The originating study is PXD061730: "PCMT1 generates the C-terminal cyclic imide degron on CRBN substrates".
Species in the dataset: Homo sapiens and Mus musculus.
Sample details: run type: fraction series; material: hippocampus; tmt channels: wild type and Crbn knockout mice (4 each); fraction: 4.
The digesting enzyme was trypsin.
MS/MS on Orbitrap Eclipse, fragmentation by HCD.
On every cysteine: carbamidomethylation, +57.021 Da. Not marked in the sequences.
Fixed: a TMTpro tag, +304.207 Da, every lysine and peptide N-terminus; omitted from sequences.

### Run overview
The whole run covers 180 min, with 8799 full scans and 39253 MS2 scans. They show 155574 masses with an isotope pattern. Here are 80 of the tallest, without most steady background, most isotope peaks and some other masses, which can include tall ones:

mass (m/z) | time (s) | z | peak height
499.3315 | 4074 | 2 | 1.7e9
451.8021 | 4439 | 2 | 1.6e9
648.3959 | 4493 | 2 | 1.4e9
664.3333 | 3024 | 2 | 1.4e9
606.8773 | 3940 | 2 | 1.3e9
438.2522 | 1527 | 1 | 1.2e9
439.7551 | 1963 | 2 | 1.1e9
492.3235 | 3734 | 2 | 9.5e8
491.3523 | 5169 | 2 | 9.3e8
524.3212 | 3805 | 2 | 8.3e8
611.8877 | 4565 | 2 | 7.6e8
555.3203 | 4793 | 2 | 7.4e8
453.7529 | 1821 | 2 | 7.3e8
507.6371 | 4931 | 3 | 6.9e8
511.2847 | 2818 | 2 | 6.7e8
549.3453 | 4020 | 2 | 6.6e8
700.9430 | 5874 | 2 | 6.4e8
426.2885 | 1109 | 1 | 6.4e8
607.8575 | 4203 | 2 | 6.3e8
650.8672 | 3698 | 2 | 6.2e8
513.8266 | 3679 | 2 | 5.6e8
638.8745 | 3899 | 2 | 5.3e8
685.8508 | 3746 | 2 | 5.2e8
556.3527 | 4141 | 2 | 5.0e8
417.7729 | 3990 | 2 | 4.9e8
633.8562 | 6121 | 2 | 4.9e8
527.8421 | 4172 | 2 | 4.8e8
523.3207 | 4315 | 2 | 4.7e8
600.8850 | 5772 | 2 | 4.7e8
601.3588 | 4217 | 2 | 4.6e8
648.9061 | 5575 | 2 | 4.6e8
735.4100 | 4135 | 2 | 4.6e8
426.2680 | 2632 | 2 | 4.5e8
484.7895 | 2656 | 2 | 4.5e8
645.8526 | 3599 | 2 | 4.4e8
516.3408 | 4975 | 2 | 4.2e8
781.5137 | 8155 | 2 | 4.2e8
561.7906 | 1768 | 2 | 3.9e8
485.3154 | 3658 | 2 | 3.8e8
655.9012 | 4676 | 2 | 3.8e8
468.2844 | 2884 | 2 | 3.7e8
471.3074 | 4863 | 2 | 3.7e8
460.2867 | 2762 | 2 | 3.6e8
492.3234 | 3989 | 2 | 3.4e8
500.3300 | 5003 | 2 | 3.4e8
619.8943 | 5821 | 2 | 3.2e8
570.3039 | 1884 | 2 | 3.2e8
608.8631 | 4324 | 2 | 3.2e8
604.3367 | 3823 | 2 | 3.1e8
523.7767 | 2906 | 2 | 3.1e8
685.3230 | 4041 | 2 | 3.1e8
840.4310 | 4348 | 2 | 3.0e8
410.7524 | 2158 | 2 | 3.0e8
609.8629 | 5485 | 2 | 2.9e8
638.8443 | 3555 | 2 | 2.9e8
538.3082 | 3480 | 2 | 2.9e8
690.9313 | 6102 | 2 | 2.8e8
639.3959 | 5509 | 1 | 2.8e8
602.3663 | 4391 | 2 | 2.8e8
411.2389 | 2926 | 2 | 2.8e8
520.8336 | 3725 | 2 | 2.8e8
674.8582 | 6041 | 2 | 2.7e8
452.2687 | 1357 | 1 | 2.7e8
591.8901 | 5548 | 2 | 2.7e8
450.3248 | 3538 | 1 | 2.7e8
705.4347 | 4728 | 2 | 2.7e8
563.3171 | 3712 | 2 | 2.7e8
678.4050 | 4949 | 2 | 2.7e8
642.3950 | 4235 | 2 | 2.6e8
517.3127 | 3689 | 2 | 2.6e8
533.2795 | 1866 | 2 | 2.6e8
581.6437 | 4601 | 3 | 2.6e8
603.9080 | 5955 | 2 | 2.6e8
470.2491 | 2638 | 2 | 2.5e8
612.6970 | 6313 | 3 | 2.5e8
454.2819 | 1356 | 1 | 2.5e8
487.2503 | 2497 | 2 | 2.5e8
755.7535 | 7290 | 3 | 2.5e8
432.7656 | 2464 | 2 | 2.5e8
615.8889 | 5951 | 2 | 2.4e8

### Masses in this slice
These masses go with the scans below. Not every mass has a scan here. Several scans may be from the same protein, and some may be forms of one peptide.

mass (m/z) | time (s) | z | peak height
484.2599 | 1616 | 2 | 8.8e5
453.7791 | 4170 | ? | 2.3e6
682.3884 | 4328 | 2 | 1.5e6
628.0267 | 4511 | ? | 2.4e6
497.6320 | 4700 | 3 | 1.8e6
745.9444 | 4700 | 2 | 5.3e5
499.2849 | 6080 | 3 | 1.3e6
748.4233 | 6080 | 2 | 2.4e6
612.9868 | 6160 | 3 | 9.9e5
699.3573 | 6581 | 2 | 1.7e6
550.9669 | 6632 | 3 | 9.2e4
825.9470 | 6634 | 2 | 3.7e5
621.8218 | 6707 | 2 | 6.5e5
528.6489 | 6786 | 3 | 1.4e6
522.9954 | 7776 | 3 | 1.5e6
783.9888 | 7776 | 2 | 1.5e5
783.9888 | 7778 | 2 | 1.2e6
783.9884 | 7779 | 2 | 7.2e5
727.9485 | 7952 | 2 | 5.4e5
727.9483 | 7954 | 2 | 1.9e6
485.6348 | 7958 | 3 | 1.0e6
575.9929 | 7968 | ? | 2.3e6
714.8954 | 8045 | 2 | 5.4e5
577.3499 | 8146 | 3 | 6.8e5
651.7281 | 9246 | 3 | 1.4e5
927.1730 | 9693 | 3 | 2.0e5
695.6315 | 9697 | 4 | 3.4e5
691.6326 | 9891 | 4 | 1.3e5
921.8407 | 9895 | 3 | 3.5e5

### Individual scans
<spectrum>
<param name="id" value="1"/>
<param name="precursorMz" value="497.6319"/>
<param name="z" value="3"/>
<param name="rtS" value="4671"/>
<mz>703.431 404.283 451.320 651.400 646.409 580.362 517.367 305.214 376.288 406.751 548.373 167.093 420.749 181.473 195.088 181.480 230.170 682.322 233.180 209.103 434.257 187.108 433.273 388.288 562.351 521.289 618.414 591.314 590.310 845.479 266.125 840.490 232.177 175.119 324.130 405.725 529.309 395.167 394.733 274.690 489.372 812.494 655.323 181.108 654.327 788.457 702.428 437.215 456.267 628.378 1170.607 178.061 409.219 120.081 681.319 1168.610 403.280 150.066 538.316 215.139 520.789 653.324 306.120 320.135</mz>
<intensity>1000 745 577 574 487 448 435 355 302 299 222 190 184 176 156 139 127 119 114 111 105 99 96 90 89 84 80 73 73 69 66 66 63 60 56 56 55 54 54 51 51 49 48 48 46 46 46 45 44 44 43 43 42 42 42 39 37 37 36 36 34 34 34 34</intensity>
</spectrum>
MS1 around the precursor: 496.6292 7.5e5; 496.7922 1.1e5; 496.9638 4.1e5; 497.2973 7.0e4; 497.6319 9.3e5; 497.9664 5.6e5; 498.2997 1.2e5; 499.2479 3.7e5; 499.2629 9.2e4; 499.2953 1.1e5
Match: VLEGHAEK
How sure: near certain
Peak identities: 167.093 -> int. GH-CO, 181.108 -> int. HA-CO, 195.088 -> int. GH, 209.103 -> int. HA, 266.125 -> int. GHA, 305.214 -> intact tag, 306.120 -> int. EGH-H2O, 324.130 -> int. EGH, 376.288 -> a1+, 394.733 -> y4++, 395.167 -> int. EGHA, 404.283 -> b1+, 420.749 -> b5++, 437.215 -> int. LEGH, 451.320 -> y1+, 456.267 -> b6++, 489.372 -> a2+, 517.367 -> b2+, 520.789 -> b7++, 562.351 -> y2-H2O+, 580.362 -> y2+, 618.414 -> a3+, 646.409 -> b3+, 651.400 -> y3+, 703.431 -> b4+, 788.457 -> y4+, 812.494 -> a5+, 840.490 -> b5+, 845.479 -> y5+

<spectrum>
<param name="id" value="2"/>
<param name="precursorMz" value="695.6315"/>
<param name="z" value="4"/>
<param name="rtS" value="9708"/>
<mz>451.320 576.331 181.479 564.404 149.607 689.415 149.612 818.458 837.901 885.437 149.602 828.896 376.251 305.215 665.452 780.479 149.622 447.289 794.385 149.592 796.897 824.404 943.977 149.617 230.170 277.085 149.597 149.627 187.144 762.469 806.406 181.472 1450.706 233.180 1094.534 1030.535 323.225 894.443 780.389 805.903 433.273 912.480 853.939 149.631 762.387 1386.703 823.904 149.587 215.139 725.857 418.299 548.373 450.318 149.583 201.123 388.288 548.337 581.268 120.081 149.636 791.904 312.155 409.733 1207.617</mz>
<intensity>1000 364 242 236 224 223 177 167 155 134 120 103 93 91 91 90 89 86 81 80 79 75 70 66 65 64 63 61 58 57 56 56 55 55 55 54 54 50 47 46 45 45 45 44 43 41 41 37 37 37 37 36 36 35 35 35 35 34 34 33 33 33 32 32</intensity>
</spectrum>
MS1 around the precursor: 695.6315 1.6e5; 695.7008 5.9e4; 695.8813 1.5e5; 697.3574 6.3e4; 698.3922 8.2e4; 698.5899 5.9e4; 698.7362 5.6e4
Match: AAELEM(+15.99)ELNEHSLVIDTLK
How sure: near certain
Peak identities: 187.144 -> int. TL-CO, 201.123 -> int. SL, 215.139 -> int. TL, 277.085 -> int. EM(+15.99), 305.215 -> intact tag, 376.251 -> b1+, 447.289 -> b2+, 451.320 -> y1+, 548.337 -> a3+, 564.404 -> y2+, 576.331 -> b3+, 665.452 -> y3+, 689.415 -> b4+, 762.469 -> y4-H2O+, 780.479 -> y4+, 794.385 -> b11++, 818.458 -> b5+, 828.896 -> b12-H2O++, 837.901 -> b12++, 885.437 -> b13-H2O++, 894.443 -> b13++, 943.977 -> b14++, 1030.535 -> b7-CH4SO+, 1094.534 -> b7+, 1207.617 -> b8+, 1386.703 -> b10-CH4SO+, 1450.706 -> b10+

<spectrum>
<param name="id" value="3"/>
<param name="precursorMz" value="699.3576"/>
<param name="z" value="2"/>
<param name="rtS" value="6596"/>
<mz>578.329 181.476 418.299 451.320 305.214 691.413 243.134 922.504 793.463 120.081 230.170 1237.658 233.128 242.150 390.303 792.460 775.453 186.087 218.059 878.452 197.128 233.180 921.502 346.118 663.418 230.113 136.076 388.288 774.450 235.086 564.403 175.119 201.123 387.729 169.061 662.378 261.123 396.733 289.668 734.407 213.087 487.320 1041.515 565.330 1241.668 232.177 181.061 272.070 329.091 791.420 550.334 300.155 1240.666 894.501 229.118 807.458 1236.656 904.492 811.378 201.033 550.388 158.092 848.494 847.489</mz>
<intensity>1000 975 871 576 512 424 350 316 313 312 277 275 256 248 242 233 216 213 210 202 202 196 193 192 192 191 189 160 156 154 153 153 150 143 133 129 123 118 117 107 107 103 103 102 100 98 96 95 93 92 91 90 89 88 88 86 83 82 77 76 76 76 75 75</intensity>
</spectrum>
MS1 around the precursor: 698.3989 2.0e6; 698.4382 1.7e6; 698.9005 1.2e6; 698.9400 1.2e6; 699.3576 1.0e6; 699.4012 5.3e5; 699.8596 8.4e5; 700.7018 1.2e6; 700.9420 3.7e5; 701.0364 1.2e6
Match: ICITECGQL
How sure: very likely
Peak identities: 242.150 -> y2-H2O+, 243.134 -> y2-NH3+, 300.155 -> y3-NH3+, 305.214 -> intact tag, 346.118 -> int. CGQ, 390.303 -> a1+, 418.299 -> b1+, 550.334 -> a2+, 578.329 -> b2+, 663.418 -> a3+, 691.413 -> b3+, 774.450 -> b4-H2O+, 792.460 -> b4+, 921.502 -> b5+

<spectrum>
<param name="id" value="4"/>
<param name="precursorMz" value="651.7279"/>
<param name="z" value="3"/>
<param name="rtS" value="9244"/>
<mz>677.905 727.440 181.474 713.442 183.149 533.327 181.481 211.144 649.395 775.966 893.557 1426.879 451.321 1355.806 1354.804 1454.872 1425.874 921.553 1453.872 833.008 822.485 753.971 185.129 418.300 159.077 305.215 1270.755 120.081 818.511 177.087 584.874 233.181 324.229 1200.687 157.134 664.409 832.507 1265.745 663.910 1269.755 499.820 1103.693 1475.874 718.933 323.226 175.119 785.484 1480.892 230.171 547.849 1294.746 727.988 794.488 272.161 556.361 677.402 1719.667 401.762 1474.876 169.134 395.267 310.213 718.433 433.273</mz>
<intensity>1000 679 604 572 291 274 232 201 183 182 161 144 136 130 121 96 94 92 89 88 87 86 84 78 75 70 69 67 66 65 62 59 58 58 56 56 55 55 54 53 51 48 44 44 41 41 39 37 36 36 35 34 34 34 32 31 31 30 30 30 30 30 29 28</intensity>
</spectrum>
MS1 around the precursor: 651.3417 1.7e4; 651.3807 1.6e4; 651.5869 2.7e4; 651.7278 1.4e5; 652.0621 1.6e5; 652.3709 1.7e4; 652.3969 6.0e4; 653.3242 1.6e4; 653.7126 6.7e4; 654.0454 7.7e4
Match: IDLRPVLGEGVPILAS
How sure: near certain
Peak identities: 157.134 -> int. LA-CO, 159.077 -> y2-H2O+, 177.087 -> y2+, 183.149 -> int. PI-CO, 185.129 -> int. LA, 211.144 -> int. PI, 272.161 -> y3-H2O+, 305.215 -> intact tag, 310.213 -> int. PVL, 324.229 -> int. PIL, 395.267 -> int. PILA, 401.762 -> b4++, 418.300 -> b1+, 499.820 -> b6++, 533.327 -> b2+, 547.849 -> b7-NH3++, 556.361 -> b7++, 584.874 -> b8++, 649.395 -> b9++, 677.905 -> b10++, 718.433 -> b11-H2O++, 718.933 -> b11-NH3++, 727.440 -> b11++, 775.966 -> b12++, 785.484 -> b4-NH3+, 832.507 -> b13++, 833.008 -> b13++ M+1, 1354.804 -> b10+, 1355.806 -> b10+ M+1, 1425.874 -> a11+, 1426.879 -> a11+ M+1, 1453.872 -> b11+, 1454.872 -> b11+ M+1

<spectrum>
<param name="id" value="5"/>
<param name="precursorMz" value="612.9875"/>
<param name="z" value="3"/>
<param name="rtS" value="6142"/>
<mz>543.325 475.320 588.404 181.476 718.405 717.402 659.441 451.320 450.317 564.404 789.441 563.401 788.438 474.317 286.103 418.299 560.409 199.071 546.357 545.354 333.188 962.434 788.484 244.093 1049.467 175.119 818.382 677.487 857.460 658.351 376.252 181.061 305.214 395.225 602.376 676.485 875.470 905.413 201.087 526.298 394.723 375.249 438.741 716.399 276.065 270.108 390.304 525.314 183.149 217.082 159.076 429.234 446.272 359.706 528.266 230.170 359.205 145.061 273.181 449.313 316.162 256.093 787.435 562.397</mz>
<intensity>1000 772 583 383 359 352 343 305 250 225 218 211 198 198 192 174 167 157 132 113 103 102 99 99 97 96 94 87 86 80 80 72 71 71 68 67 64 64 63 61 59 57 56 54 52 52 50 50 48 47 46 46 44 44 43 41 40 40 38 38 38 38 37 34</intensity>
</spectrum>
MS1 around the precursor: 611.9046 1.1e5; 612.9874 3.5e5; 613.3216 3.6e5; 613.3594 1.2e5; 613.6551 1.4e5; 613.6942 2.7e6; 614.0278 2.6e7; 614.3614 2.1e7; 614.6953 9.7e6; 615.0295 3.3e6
Match: LGIAESGSCDPLGTR
How sure: near certain
Peak identities: 145.061 -> int. SG, 159.076 -> int. GT, 175.119 -> y1+, 199.071 -> int. ES-H2O, 201.087 -> int. AE, 217.082 -> int. ES, 276.065 -> int. CD, 305.214 -> intact tag, 316.162 -> y3-NH3+, 333.188 -> y3+, 390.304 -> a1+, 418.299 -> b1+, 446.272 -> y4+, 475.320 -> b2+, 525.314 -> y5-H2O+, 526.298 -> y5-NH3+, 543.325 -> y5+, 560.409 -> a3+, 588.404 -> b3+, 658.351 -> y6+, 659.441 -> b4+, 788.484 -> b5+, 818.382 -> y7+, 905.413 -> y8+, 962.434 -> y9+, 1049.467 -> y10+

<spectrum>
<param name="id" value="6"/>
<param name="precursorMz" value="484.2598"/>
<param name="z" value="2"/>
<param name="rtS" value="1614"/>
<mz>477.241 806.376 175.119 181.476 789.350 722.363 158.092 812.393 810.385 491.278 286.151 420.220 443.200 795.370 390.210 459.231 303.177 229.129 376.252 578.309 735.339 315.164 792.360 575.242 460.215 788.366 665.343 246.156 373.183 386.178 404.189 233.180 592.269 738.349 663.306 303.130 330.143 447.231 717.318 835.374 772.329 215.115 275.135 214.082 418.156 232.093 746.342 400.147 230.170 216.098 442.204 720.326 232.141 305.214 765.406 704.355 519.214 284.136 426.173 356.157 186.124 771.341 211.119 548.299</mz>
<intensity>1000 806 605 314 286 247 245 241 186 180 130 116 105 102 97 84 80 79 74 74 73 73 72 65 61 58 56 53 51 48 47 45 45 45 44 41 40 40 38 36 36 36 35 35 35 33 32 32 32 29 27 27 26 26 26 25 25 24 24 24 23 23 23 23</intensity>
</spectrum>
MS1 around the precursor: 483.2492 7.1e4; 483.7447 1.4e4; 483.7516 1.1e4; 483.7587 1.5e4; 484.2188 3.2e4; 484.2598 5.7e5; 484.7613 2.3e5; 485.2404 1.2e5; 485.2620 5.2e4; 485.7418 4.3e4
Match: ADSSGAR
How sure: near certain
Peak identities: 158.092 -> y1-NH3+, 175.119 -> y1+, 214.082 -> int. SSG-H2O, 216.098 -> int. SGA, 229.129 -> y2-NH3+, 232.093 -> int. SSG, 246.156 -> y2+, 286.151 -> y3-NH3+, 303.130 -> int. SSGA, 303.177 -> y3+, 305.214 -> intact tag, 373.183 -> y4-NH3+, 376.252 -> b1+, 390.210 -> y4+, 459.231 -> y5-H2O+, 460.215 -> y5-NH3+, 477.241 -> y5+, 491.278 -> b2+, 575.242 -> y6-NH3+, 578.309 -> b3+, 592.269 -> y6+, 665.343 -> b4+, 704.355 -> b5-H2O+, 722.363 -> b5+

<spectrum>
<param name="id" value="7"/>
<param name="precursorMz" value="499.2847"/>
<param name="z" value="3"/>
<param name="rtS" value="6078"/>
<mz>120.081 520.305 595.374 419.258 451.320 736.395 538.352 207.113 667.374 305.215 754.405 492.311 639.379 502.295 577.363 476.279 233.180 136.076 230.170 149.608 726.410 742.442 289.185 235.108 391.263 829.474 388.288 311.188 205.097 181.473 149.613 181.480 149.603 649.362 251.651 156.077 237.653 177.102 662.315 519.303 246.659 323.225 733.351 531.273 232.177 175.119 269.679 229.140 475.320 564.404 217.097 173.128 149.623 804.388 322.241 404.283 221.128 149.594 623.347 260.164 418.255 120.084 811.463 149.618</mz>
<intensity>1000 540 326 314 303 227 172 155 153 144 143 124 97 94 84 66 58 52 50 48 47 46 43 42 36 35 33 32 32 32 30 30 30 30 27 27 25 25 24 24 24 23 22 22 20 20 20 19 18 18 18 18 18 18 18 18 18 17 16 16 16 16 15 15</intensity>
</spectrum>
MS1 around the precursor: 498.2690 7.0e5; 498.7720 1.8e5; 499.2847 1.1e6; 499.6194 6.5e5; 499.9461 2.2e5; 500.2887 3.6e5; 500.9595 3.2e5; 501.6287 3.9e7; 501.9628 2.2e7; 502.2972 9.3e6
Match: NTFSFGSK
How sure: near certain
Peak identities: 120.081 -> imm. F, 177.102 -> int. FG-CO, 205.097 -> int. FG, 207.113 -> int. FS-CO, 217.097 -> int. FS-H2O, 235.108 -> int. FS, 269.679 -> y2++, 289.185 -> y3-H2O++, 305.215 -> intact tag, 391.263 -> a1+, 419.258 -> b1+, 451.320 -> y1+, 492.311 -> a2+, 502.295 -> b2-H2O+, 520.305 -> b2+, 538.352 -> y2+, 577.363 -> y3-H2O+, 595.374 -> y3+, 639.379 -> a3+, 649.362 -> b3-H2O+, 667.374 -> b3+, 726.410 -> a4+, 736.395 -> b4-H2O+, 742.442 -> y4+, 754.405 -> b4+, 811.463 -> y5-H2O+, 829.474 -> y5+

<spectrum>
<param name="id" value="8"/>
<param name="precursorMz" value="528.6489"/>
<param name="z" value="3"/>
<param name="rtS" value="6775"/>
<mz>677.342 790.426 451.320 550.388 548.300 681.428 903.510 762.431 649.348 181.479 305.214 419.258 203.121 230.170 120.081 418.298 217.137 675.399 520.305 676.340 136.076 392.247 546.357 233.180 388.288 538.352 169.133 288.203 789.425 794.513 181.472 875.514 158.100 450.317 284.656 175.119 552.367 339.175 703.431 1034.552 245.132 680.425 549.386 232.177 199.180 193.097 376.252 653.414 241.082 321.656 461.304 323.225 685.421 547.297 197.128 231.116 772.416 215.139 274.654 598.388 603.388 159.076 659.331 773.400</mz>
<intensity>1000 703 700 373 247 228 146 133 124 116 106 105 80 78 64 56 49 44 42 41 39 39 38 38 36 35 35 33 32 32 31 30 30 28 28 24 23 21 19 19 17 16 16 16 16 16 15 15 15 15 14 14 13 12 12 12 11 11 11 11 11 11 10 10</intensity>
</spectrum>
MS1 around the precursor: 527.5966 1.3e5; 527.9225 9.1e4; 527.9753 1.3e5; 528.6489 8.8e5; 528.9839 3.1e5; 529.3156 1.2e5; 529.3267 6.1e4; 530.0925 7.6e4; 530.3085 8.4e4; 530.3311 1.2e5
Match: NEELIMVK
How sure: near certain
Peak identities: 203.121 -> int. MV-CO, 217.137 -> int. IM-CO, 231.116 -> int. MV, 245.132 -> int. IM, 305.214 -> intact tag, 419.258 -> b1+, 451.320 -> y1+, 520.305 -> a2+, 548.300 -> b2+, 550.388 -> y2+, 649.348 -> a3+, 659.331 -> b3-H2O+, 677.342 -> b3+, 681.428 -> y3+, 762.431 -> a4+, 772.416 -> b4-H2O+, 773.400 -> b4-NH3+, 790.426 -> b4+, 794.513 -> y4+, 875.514 -> a5+, 903.510 -> b5+, 1034.552 -> b6+

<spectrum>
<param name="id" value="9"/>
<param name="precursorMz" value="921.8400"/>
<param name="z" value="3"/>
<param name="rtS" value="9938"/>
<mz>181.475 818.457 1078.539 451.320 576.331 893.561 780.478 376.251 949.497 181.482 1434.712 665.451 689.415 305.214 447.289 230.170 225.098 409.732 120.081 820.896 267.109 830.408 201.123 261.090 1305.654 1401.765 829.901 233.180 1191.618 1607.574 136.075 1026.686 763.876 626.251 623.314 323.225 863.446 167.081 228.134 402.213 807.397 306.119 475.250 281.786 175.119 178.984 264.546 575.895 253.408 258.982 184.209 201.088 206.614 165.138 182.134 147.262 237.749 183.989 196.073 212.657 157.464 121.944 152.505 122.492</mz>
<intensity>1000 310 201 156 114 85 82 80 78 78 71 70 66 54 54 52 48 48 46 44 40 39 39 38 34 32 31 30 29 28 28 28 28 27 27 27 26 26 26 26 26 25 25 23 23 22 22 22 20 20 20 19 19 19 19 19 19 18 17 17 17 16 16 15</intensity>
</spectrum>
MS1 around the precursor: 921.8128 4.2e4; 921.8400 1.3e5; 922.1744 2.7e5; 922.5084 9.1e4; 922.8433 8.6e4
Compared with scan 2, the neutral mass is about 16.00 Da lighter. Shared peaks include that scan's b1+, b2+, b3+, b4+, b5+, y1+, y3+ and y4+. Shifted by that mass, divided by the ion's charge: scan 2's b7+ to 1078.539, b8+ to 1191.618, b10+ to 1434.712, b12++ to 829.901.
Match: AAELEMELNEHSLVIDTLK
How sure: near certain
Peak identities: 305.214 -> intact tag, 376.251 -> b1+, 447.289 -> b2+, 451.320 -> y1+, 576.331 -> b3+, 665.451 -> y3+, 689.415 -> b4+, 780.478 -> y4+, 818.457 -> b5+, 820.896 -> b12-H2O++, 829.901 -> b12++, 830.408 -> b12++ M+1, 893.561 -> y5+, 949.497 -> b6+, 1078.539 -> b7+, 1191.618 -> b8+, 1305.654 -> b9+, 1434.712 -> b10+

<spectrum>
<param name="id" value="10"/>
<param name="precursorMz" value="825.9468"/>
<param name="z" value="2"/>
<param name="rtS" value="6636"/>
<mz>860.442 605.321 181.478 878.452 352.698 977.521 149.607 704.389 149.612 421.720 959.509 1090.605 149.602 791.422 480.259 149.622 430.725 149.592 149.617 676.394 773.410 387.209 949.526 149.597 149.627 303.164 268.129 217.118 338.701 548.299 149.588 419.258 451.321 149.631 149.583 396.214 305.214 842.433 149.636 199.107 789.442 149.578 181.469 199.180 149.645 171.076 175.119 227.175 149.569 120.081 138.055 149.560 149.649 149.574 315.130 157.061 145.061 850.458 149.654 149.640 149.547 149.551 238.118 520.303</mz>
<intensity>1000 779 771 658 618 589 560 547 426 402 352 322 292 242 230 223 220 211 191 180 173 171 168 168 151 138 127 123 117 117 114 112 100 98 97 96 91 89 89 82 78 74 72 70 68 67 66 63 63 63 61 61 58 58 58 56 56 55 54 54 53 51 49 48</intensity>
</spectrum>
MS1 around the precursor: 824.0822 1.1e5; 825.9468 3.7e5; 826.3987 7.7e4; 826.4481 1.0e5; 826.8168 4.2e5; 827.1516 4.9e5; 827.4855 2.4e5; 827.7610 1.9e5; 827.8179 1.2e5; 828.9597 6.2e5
Match: NEGVSSVLLGSSTP
How sure: near certain
Peak identities: 145.061 -> int. GS, 199.107 -> y2-H2O+, 199.180 -> int. LL-CO, 217.118 -> y2+, 227.175 -> int. LL, 305.214 -> intact tag, 419.258 -> b1+, 520.303 -> a2+, 548.299 -> b2+, 605.321 -> b3+, 676.394 -> a4+, 704.389 -> b4+, 773.410 -> b5-H2O+, 791.422 -> b5+, 850.458 -> a6+, 860.442 -> b6-H2O+, 878.452 -> b6+, 949.526 -> a7+, 959.509 -> b7-H2O+, 977.521 -> b7+, 1090.605 -> b8+

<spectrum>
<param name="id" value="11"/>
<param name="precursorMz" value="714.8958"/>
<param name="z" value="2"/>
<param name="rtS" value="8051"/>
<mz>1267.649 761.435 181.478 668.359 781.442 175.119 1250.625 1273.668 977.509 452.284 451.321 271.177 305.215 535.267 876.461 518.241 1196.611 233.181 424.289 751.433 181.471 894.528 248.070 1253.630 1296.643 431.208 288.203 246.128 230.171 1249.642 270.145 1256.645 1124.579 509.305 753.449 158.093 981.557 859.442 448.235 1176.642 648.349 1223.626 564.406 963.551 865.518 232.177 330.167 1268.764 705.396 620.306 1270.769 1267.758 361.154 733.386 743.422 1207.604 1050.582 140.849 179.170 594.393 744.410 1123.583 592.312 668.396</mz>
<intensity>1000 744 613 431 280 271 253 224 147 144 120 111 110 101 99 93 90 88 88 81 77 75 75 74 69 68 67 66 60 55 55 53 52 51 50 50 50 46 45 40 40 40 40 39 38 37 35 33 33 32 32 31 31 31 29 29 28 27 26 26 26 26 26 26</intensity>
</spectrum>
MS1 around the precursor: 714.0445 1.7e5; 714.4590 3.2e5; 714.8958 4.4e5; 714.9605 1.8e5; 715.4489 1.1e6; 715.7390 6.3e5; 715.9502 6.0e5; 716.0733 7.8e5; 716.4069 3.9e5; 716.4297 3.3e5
Match: FTDLISCIR
How sure: near certain
Peak identities: 158.093 -> y1-NH3+, 175.119 -> y1+, 248.070 -> int. SC, 271.177 -> y2-NH3+, 288.203 -> y2+, 305.215 -> intact tag, 330.167 -> int. TDL, 361.154 -> int. ISC, 424.289 -> a1+, 431.208 -> y3-NH3+, 448.235 -> y3+, 452.284 -> b1+, 518.241 -> y4-NH3+, 535.267 -> y4+, 648.349 -> y5+, 668.359 -> b3+, 743.422 -> y6-H2O+, 744.410 -> y6-NH3+, 753.449 -> a4+, 761.435 -> y6+, 781.442 -> b4+, 859.442 -> y7-NH3+, 876.461 -> y7+, 894.528 -> b5+, 963.551 -> b6-H2O+, 977.509 -> y8+, 981.557 -> b6+, 1123.583 -> b7-H2O+

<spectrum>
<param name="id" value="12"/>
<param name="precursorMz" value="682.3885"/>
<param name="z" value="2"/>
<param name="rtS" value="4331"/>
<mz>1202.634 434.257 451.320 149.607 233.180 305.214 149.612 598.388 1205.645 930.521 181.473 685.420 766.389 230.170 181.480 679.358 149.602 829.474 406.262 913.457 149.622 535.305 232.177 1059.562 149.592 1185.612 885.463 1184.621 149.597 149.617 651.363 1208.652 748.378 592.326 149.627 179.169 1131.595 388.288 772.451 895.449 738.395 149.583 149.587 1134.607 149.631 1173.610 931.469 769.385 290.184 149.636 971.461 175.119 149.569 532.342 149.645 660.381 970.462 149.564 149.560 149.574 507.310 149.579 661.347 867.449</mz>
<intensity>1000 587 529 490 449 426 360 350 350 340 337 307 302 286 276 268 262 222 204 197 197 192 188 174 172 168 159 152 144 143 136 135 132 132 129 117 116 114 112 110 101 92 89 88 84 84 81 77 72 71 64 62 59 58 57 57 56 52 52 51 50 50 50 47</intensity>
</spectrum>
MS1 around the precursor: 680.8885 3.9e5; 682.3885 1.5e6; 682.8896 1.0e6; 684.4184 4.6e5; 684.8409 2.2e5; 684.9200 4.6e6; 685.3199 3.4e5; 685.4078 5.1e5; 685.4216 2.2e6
Match: ETGSSFK
How sure: near certain
Peak identities: 305.214 -> intact tag, 406.262 -> a1+, 434.257 -> b1+, 451.320 -> y1+, 507.310 -> a2+, 535.305 -> b2+, 592.326 -> b3+, 598.388 -> y2+, 651.363 -> a4+, 661.347 -> b4-H2O+, 679.358 -> b4+, 685.420 -> y3+, 738.395 -> a5+, 748.378 -> b5-H2O+, 766.389 -> b5+, 772.451 -> y4+, 829.474 -> y5+, 885.463 -> a6+, 895.449 -> b6-H2O+, 913.457 -> b6+, 930.521 -> y6+

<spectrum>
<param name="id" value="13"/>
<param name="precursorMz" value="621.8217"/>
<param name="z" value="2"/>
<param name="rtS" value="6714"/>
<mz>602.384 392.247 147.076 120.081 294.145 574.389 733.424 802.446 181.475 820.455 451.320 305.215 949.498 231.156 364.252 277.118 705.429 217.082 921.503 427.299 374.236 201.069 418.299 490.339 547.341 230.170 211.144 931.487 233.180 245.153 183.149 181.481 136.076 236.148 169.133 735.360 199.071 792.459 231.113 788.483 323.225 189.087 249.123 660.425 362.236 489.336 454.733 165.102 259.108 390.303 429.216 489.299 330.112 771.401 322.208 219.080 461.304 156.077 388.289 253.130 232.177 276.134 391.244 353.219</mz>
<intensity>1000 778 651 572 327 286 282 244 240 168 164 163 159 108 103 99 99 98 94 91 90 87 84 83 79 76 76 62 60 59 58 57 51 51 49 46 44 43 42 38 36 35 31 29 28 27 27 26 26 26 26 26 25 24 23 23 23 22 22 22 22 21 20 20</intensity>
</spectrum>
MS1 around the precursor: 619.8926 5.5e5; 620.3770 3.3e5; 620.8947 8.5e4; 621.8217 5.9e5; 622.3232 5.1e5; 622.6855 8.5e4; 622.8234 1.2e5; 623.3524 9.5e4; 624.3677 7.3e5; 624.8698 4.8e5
Match: SPLMSEFQ
How sure: near certain
Peak identities: 120.081 -> imm. F, 147.076 -> y1+, 183.149 -> int. PL-CO, 189.087 -> int. SE-CO, 199.071 -> int. SE-H2O, 201.069 -> int. MS-H2O, 211.144 -> int. PL, 217.082 -> int. SE, 219.080 -> int. MS, 276.134 -> y2-H2O+, 277.118 -> y2-NH3+, 294.145 -> y2+, 305.215 -> intact tag, 364.252 -> a1+, 392.247 -> b1+, 429.216 -> int. PLMS, 461.304 -> a2+, 489.299 -> b2+, 574.389 -> a3+, 602.384 -> b3+, 705.429 -> a4+, 733.424 -> b4+, 792.459 -> a5+, 802.446 -> b5-H2O+, 820.455 -> b5+, 921.503 -> a6+, 931.487 -> b6-H2O+, 949.498 -> b6+

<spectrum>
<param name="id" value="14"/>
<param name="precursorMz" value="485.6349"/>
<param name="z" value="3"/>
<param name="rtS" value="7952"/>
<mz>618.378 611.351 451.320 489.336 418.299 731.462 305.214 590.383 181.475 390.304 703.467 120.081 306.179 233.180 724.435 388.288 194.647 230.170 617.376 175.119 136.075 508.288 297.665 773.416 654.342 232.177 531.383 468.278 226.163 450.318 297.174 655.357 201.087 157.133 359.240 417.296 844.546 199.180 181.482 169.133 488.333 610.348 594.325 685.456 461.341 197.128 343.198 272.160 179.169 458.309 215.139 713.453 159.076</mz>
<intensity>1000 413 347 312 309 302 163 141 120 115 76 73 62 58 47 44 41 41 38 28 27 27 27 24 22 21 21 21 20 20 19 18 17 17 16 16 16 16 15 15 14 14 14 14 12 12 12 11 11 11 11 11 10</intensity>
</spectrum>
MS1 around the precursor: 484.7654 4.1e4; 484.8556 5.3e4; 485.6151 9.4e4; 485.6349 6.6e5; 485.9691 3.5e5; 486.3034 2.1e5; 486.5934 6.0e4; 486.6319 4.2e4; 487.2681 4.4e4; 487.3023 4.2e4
Match: IAELLCK
How sure: very likely
Peak identities: 201.087 -> int. AE, 226.163 -> y1++, 297.665 -> y2-NH3++, 305.214 -> intact tag, 306.179 -> y2++, 390.304 -> a1+, 418.299 -> b1+, 451.320 -> y1+, 461.341 -> a2+, 489.336 -> b2+, 590.383 -> a3+, 594.325 -> y2-NH3+, 611.351 -> y2+, 618.378 -> b3+, 703.467 -> a4+, 713.453 -> b4-H2O+, 724.435 -> y3+, 731.462 -> b4+, 844.546 -> b5+

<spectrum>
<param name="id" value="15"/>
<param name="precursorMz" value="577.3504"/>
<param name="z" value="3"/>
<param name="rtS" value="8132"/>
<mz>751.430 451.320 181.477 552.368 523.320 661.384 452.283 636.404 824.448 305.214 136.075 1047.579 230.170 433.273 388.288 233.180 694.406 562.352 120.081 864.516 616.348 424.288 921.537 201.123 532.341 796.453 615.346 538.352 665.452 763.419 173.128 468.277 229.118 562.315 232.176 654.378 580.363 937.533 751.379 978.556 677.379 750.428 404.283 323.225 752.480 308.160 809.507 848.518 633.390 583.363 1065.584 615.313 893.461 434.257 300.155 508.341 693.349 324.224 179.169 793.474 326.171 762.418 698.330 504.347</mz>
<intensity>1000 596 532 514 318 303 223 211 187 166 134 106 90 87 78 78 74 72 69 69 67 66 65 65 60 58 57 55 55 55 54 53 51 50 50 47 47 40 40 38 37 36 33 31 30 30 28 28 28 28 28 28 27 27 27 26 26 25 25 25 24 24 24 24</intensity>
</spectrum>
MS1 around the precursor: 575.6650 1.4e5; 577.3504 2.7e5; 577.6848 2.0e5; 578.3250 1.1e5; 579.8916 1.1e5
Match: FAIDIGGSLTK
How sure: near certain
Peak identities: 120.081 -> imm. F, 173.128 -> int. SL-CO, 201.123 -> int. SL, 229.118 -> int. ID, 300.155 -> int. AID, 305.214 -> intact tag, 324.224 -> y3-H2O++, 424.288 -> a1+, 451.320 -> y1+, 452.283 -> b1+, 523.320 -> b2+, 552.368 -> y2+, 636.404 -> b3+, 665.452 -> y3+, 751.430 -> b4+, 752.480 -> y4+, 809.507 -> y5+, 848.518 -> y6-H2O+, 864.516 -> b5+, 921.537 -> b6+, 978.556 -> b7+, 1047.579 -> b8-H2O+, 1065.584 -> b8+

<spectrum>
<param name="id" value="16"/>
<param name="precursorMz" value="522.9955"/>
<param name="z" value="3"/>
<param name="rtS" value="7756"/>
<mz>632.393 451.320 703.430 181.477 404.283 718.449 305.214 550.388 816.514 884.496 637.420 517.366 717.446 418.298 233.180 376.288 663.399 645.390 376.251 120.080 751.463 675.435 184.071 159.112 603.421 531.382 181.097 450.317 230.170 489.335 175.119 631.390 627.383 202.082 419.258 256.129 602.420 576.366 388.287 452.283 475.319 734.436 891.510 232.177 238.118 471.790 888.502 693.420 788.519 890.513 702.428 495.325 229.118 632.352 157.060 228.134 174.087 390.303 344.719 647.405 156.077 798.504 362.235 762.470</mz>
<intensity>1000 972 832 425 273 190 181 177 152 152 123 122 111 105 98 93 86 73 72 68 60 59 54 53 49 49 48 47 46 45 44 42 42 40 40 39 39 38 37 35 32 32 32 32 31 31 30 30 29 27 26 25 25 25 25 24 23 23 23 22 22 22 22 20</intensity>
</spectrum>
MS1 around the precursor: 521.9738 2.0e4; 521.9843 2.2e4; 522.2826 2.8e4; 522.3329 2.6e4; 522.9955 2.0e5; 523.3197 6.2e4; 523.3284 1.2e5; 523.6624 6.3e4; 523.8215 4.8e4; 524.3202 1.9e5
Match: VLDALNSVK
How sure: near certain
Peak identities: 174.087 -> int. NS-CO, 184.071 -> int. NS-H2O, 202.082 -> int. NS, 228.134 -> int. LN, 229.118 -> int. LD, 305.214 -> intact tag, 376.288 -> a1+, 404.283 -> b1+, 451.320 -> y1+, 517.366 -> b2+, 550.388 -> y2+, 632.393 -> b3+, 637.420 -> y3+, 675.435 -> a4+, 703.430 -> b4+, 734.436 -> y4-NH3+, 751.463 -> y4+, 788.519 -> a5+, 798.504 -> b5-H2O+, 816.514 -> b5+

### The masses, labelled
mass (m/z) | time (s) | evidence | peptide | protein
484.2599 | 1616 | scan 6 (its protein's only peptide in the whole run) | ADSSGAR | Kif1c (rests on one peptide)
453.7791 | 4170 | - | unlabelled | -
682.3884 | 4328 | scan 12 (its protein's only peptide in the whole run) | ETGSSFK | Inpp4b (rests on one peptide)
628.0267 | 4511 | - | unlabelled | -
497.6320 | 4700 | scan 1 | VLEGHAEK | Ssb
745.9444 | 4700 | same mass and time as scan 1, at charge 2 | VLEGHAEK | Ssb
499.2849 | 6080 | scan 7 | NTFSFGSK | Ranbp2
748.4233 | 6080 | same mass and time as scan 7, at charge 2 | NTFSFGSK | Ranbp2
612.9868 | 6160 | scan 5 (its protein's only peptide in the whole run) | LGIAESGSCDPLGTR | Shisa9 (rests on one peptide)
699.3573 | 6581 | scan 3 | ICITECGQL | Ranbp2
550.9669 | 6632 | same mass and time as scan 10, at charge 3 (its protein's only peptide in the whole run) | NEGVSSVLLGSSTP | Kcnab1 (rests on one peptide)
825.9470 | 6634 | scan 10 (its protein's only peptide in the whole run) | NEGVSSVLLGSSTP | Kcnab1 (rests on one peptide)
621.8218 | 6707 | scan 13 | SPLMSEFQ | Cand1
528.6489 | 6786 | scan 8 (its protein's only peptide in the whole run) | NEELIMVK | Prrt3 (rests on one peptide)
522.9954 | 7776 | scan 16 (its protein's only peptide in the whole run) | VLDALNSVK | Ca1 (rests on one peptide)
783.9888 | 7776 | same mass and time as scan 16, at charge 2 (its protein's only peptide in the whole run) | VLDALNSVK | Ca1 (rests on one peptide)
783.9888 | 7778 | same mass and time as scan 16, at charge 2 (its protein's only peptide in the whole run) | VLDALNSVK | Ca1 (rests on one peptide)
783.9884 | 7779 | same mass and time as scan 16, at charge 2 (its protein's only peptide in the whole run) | VLDALNSVK | Ca1 (rests on one peptide)
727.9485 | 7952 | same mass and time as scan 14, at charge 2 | IAELLCK | Ranbp2 (or a close relative)
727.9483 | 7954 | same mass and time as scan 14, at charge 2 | IAELLCK | Ranbp2 (or a close relative)
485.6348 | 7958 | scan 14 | IAELLCK | Ranbp2 (or a close relative)
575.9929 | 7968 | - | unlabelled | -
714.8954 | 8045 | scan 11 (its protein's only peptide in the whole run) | FTDLISCIR | Srgap1 (rests on one peptide)
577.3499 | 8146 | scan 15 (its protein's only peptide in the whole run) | FAIDIGGSLTK | Pank4 (rests on one peptide)
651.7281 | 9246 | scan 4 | IDLRPVLGEGVPILAS | Cand1
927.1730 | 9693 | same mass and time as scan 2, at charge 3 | AAELEM(+15.99)ELNEHSLVIDTLK | Pfdn2
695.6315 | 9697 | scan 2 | AAELEM(+15.99)ELNEHSLVIDTLK | Pfdn2
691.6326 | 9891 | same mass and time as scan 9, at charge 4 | AAELEMELNEHSLVIDTLK | Pfdn2
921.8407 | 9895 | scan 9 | AAELEMELNEHSLVIDTLK | Pfdn2

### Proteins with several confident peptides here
- Scans 3, 7 and 14: 3 peptides of E3 SUMO-protein ligase RanBP2 (Ranbp2, Q9ERU9). These scans cover residues 100-106, 1095-1102 and 3045-3053 of its 3053 residues. 1 of the peptides could also come from a close relative.
- Scans 4 and 13: 2 peptides of Cullin-associated NEDD8-dissociated protein 1 (Cand1, Q6ZQ38). These scans cover residues 642-657 and 1192-1199 of its 1230 residues.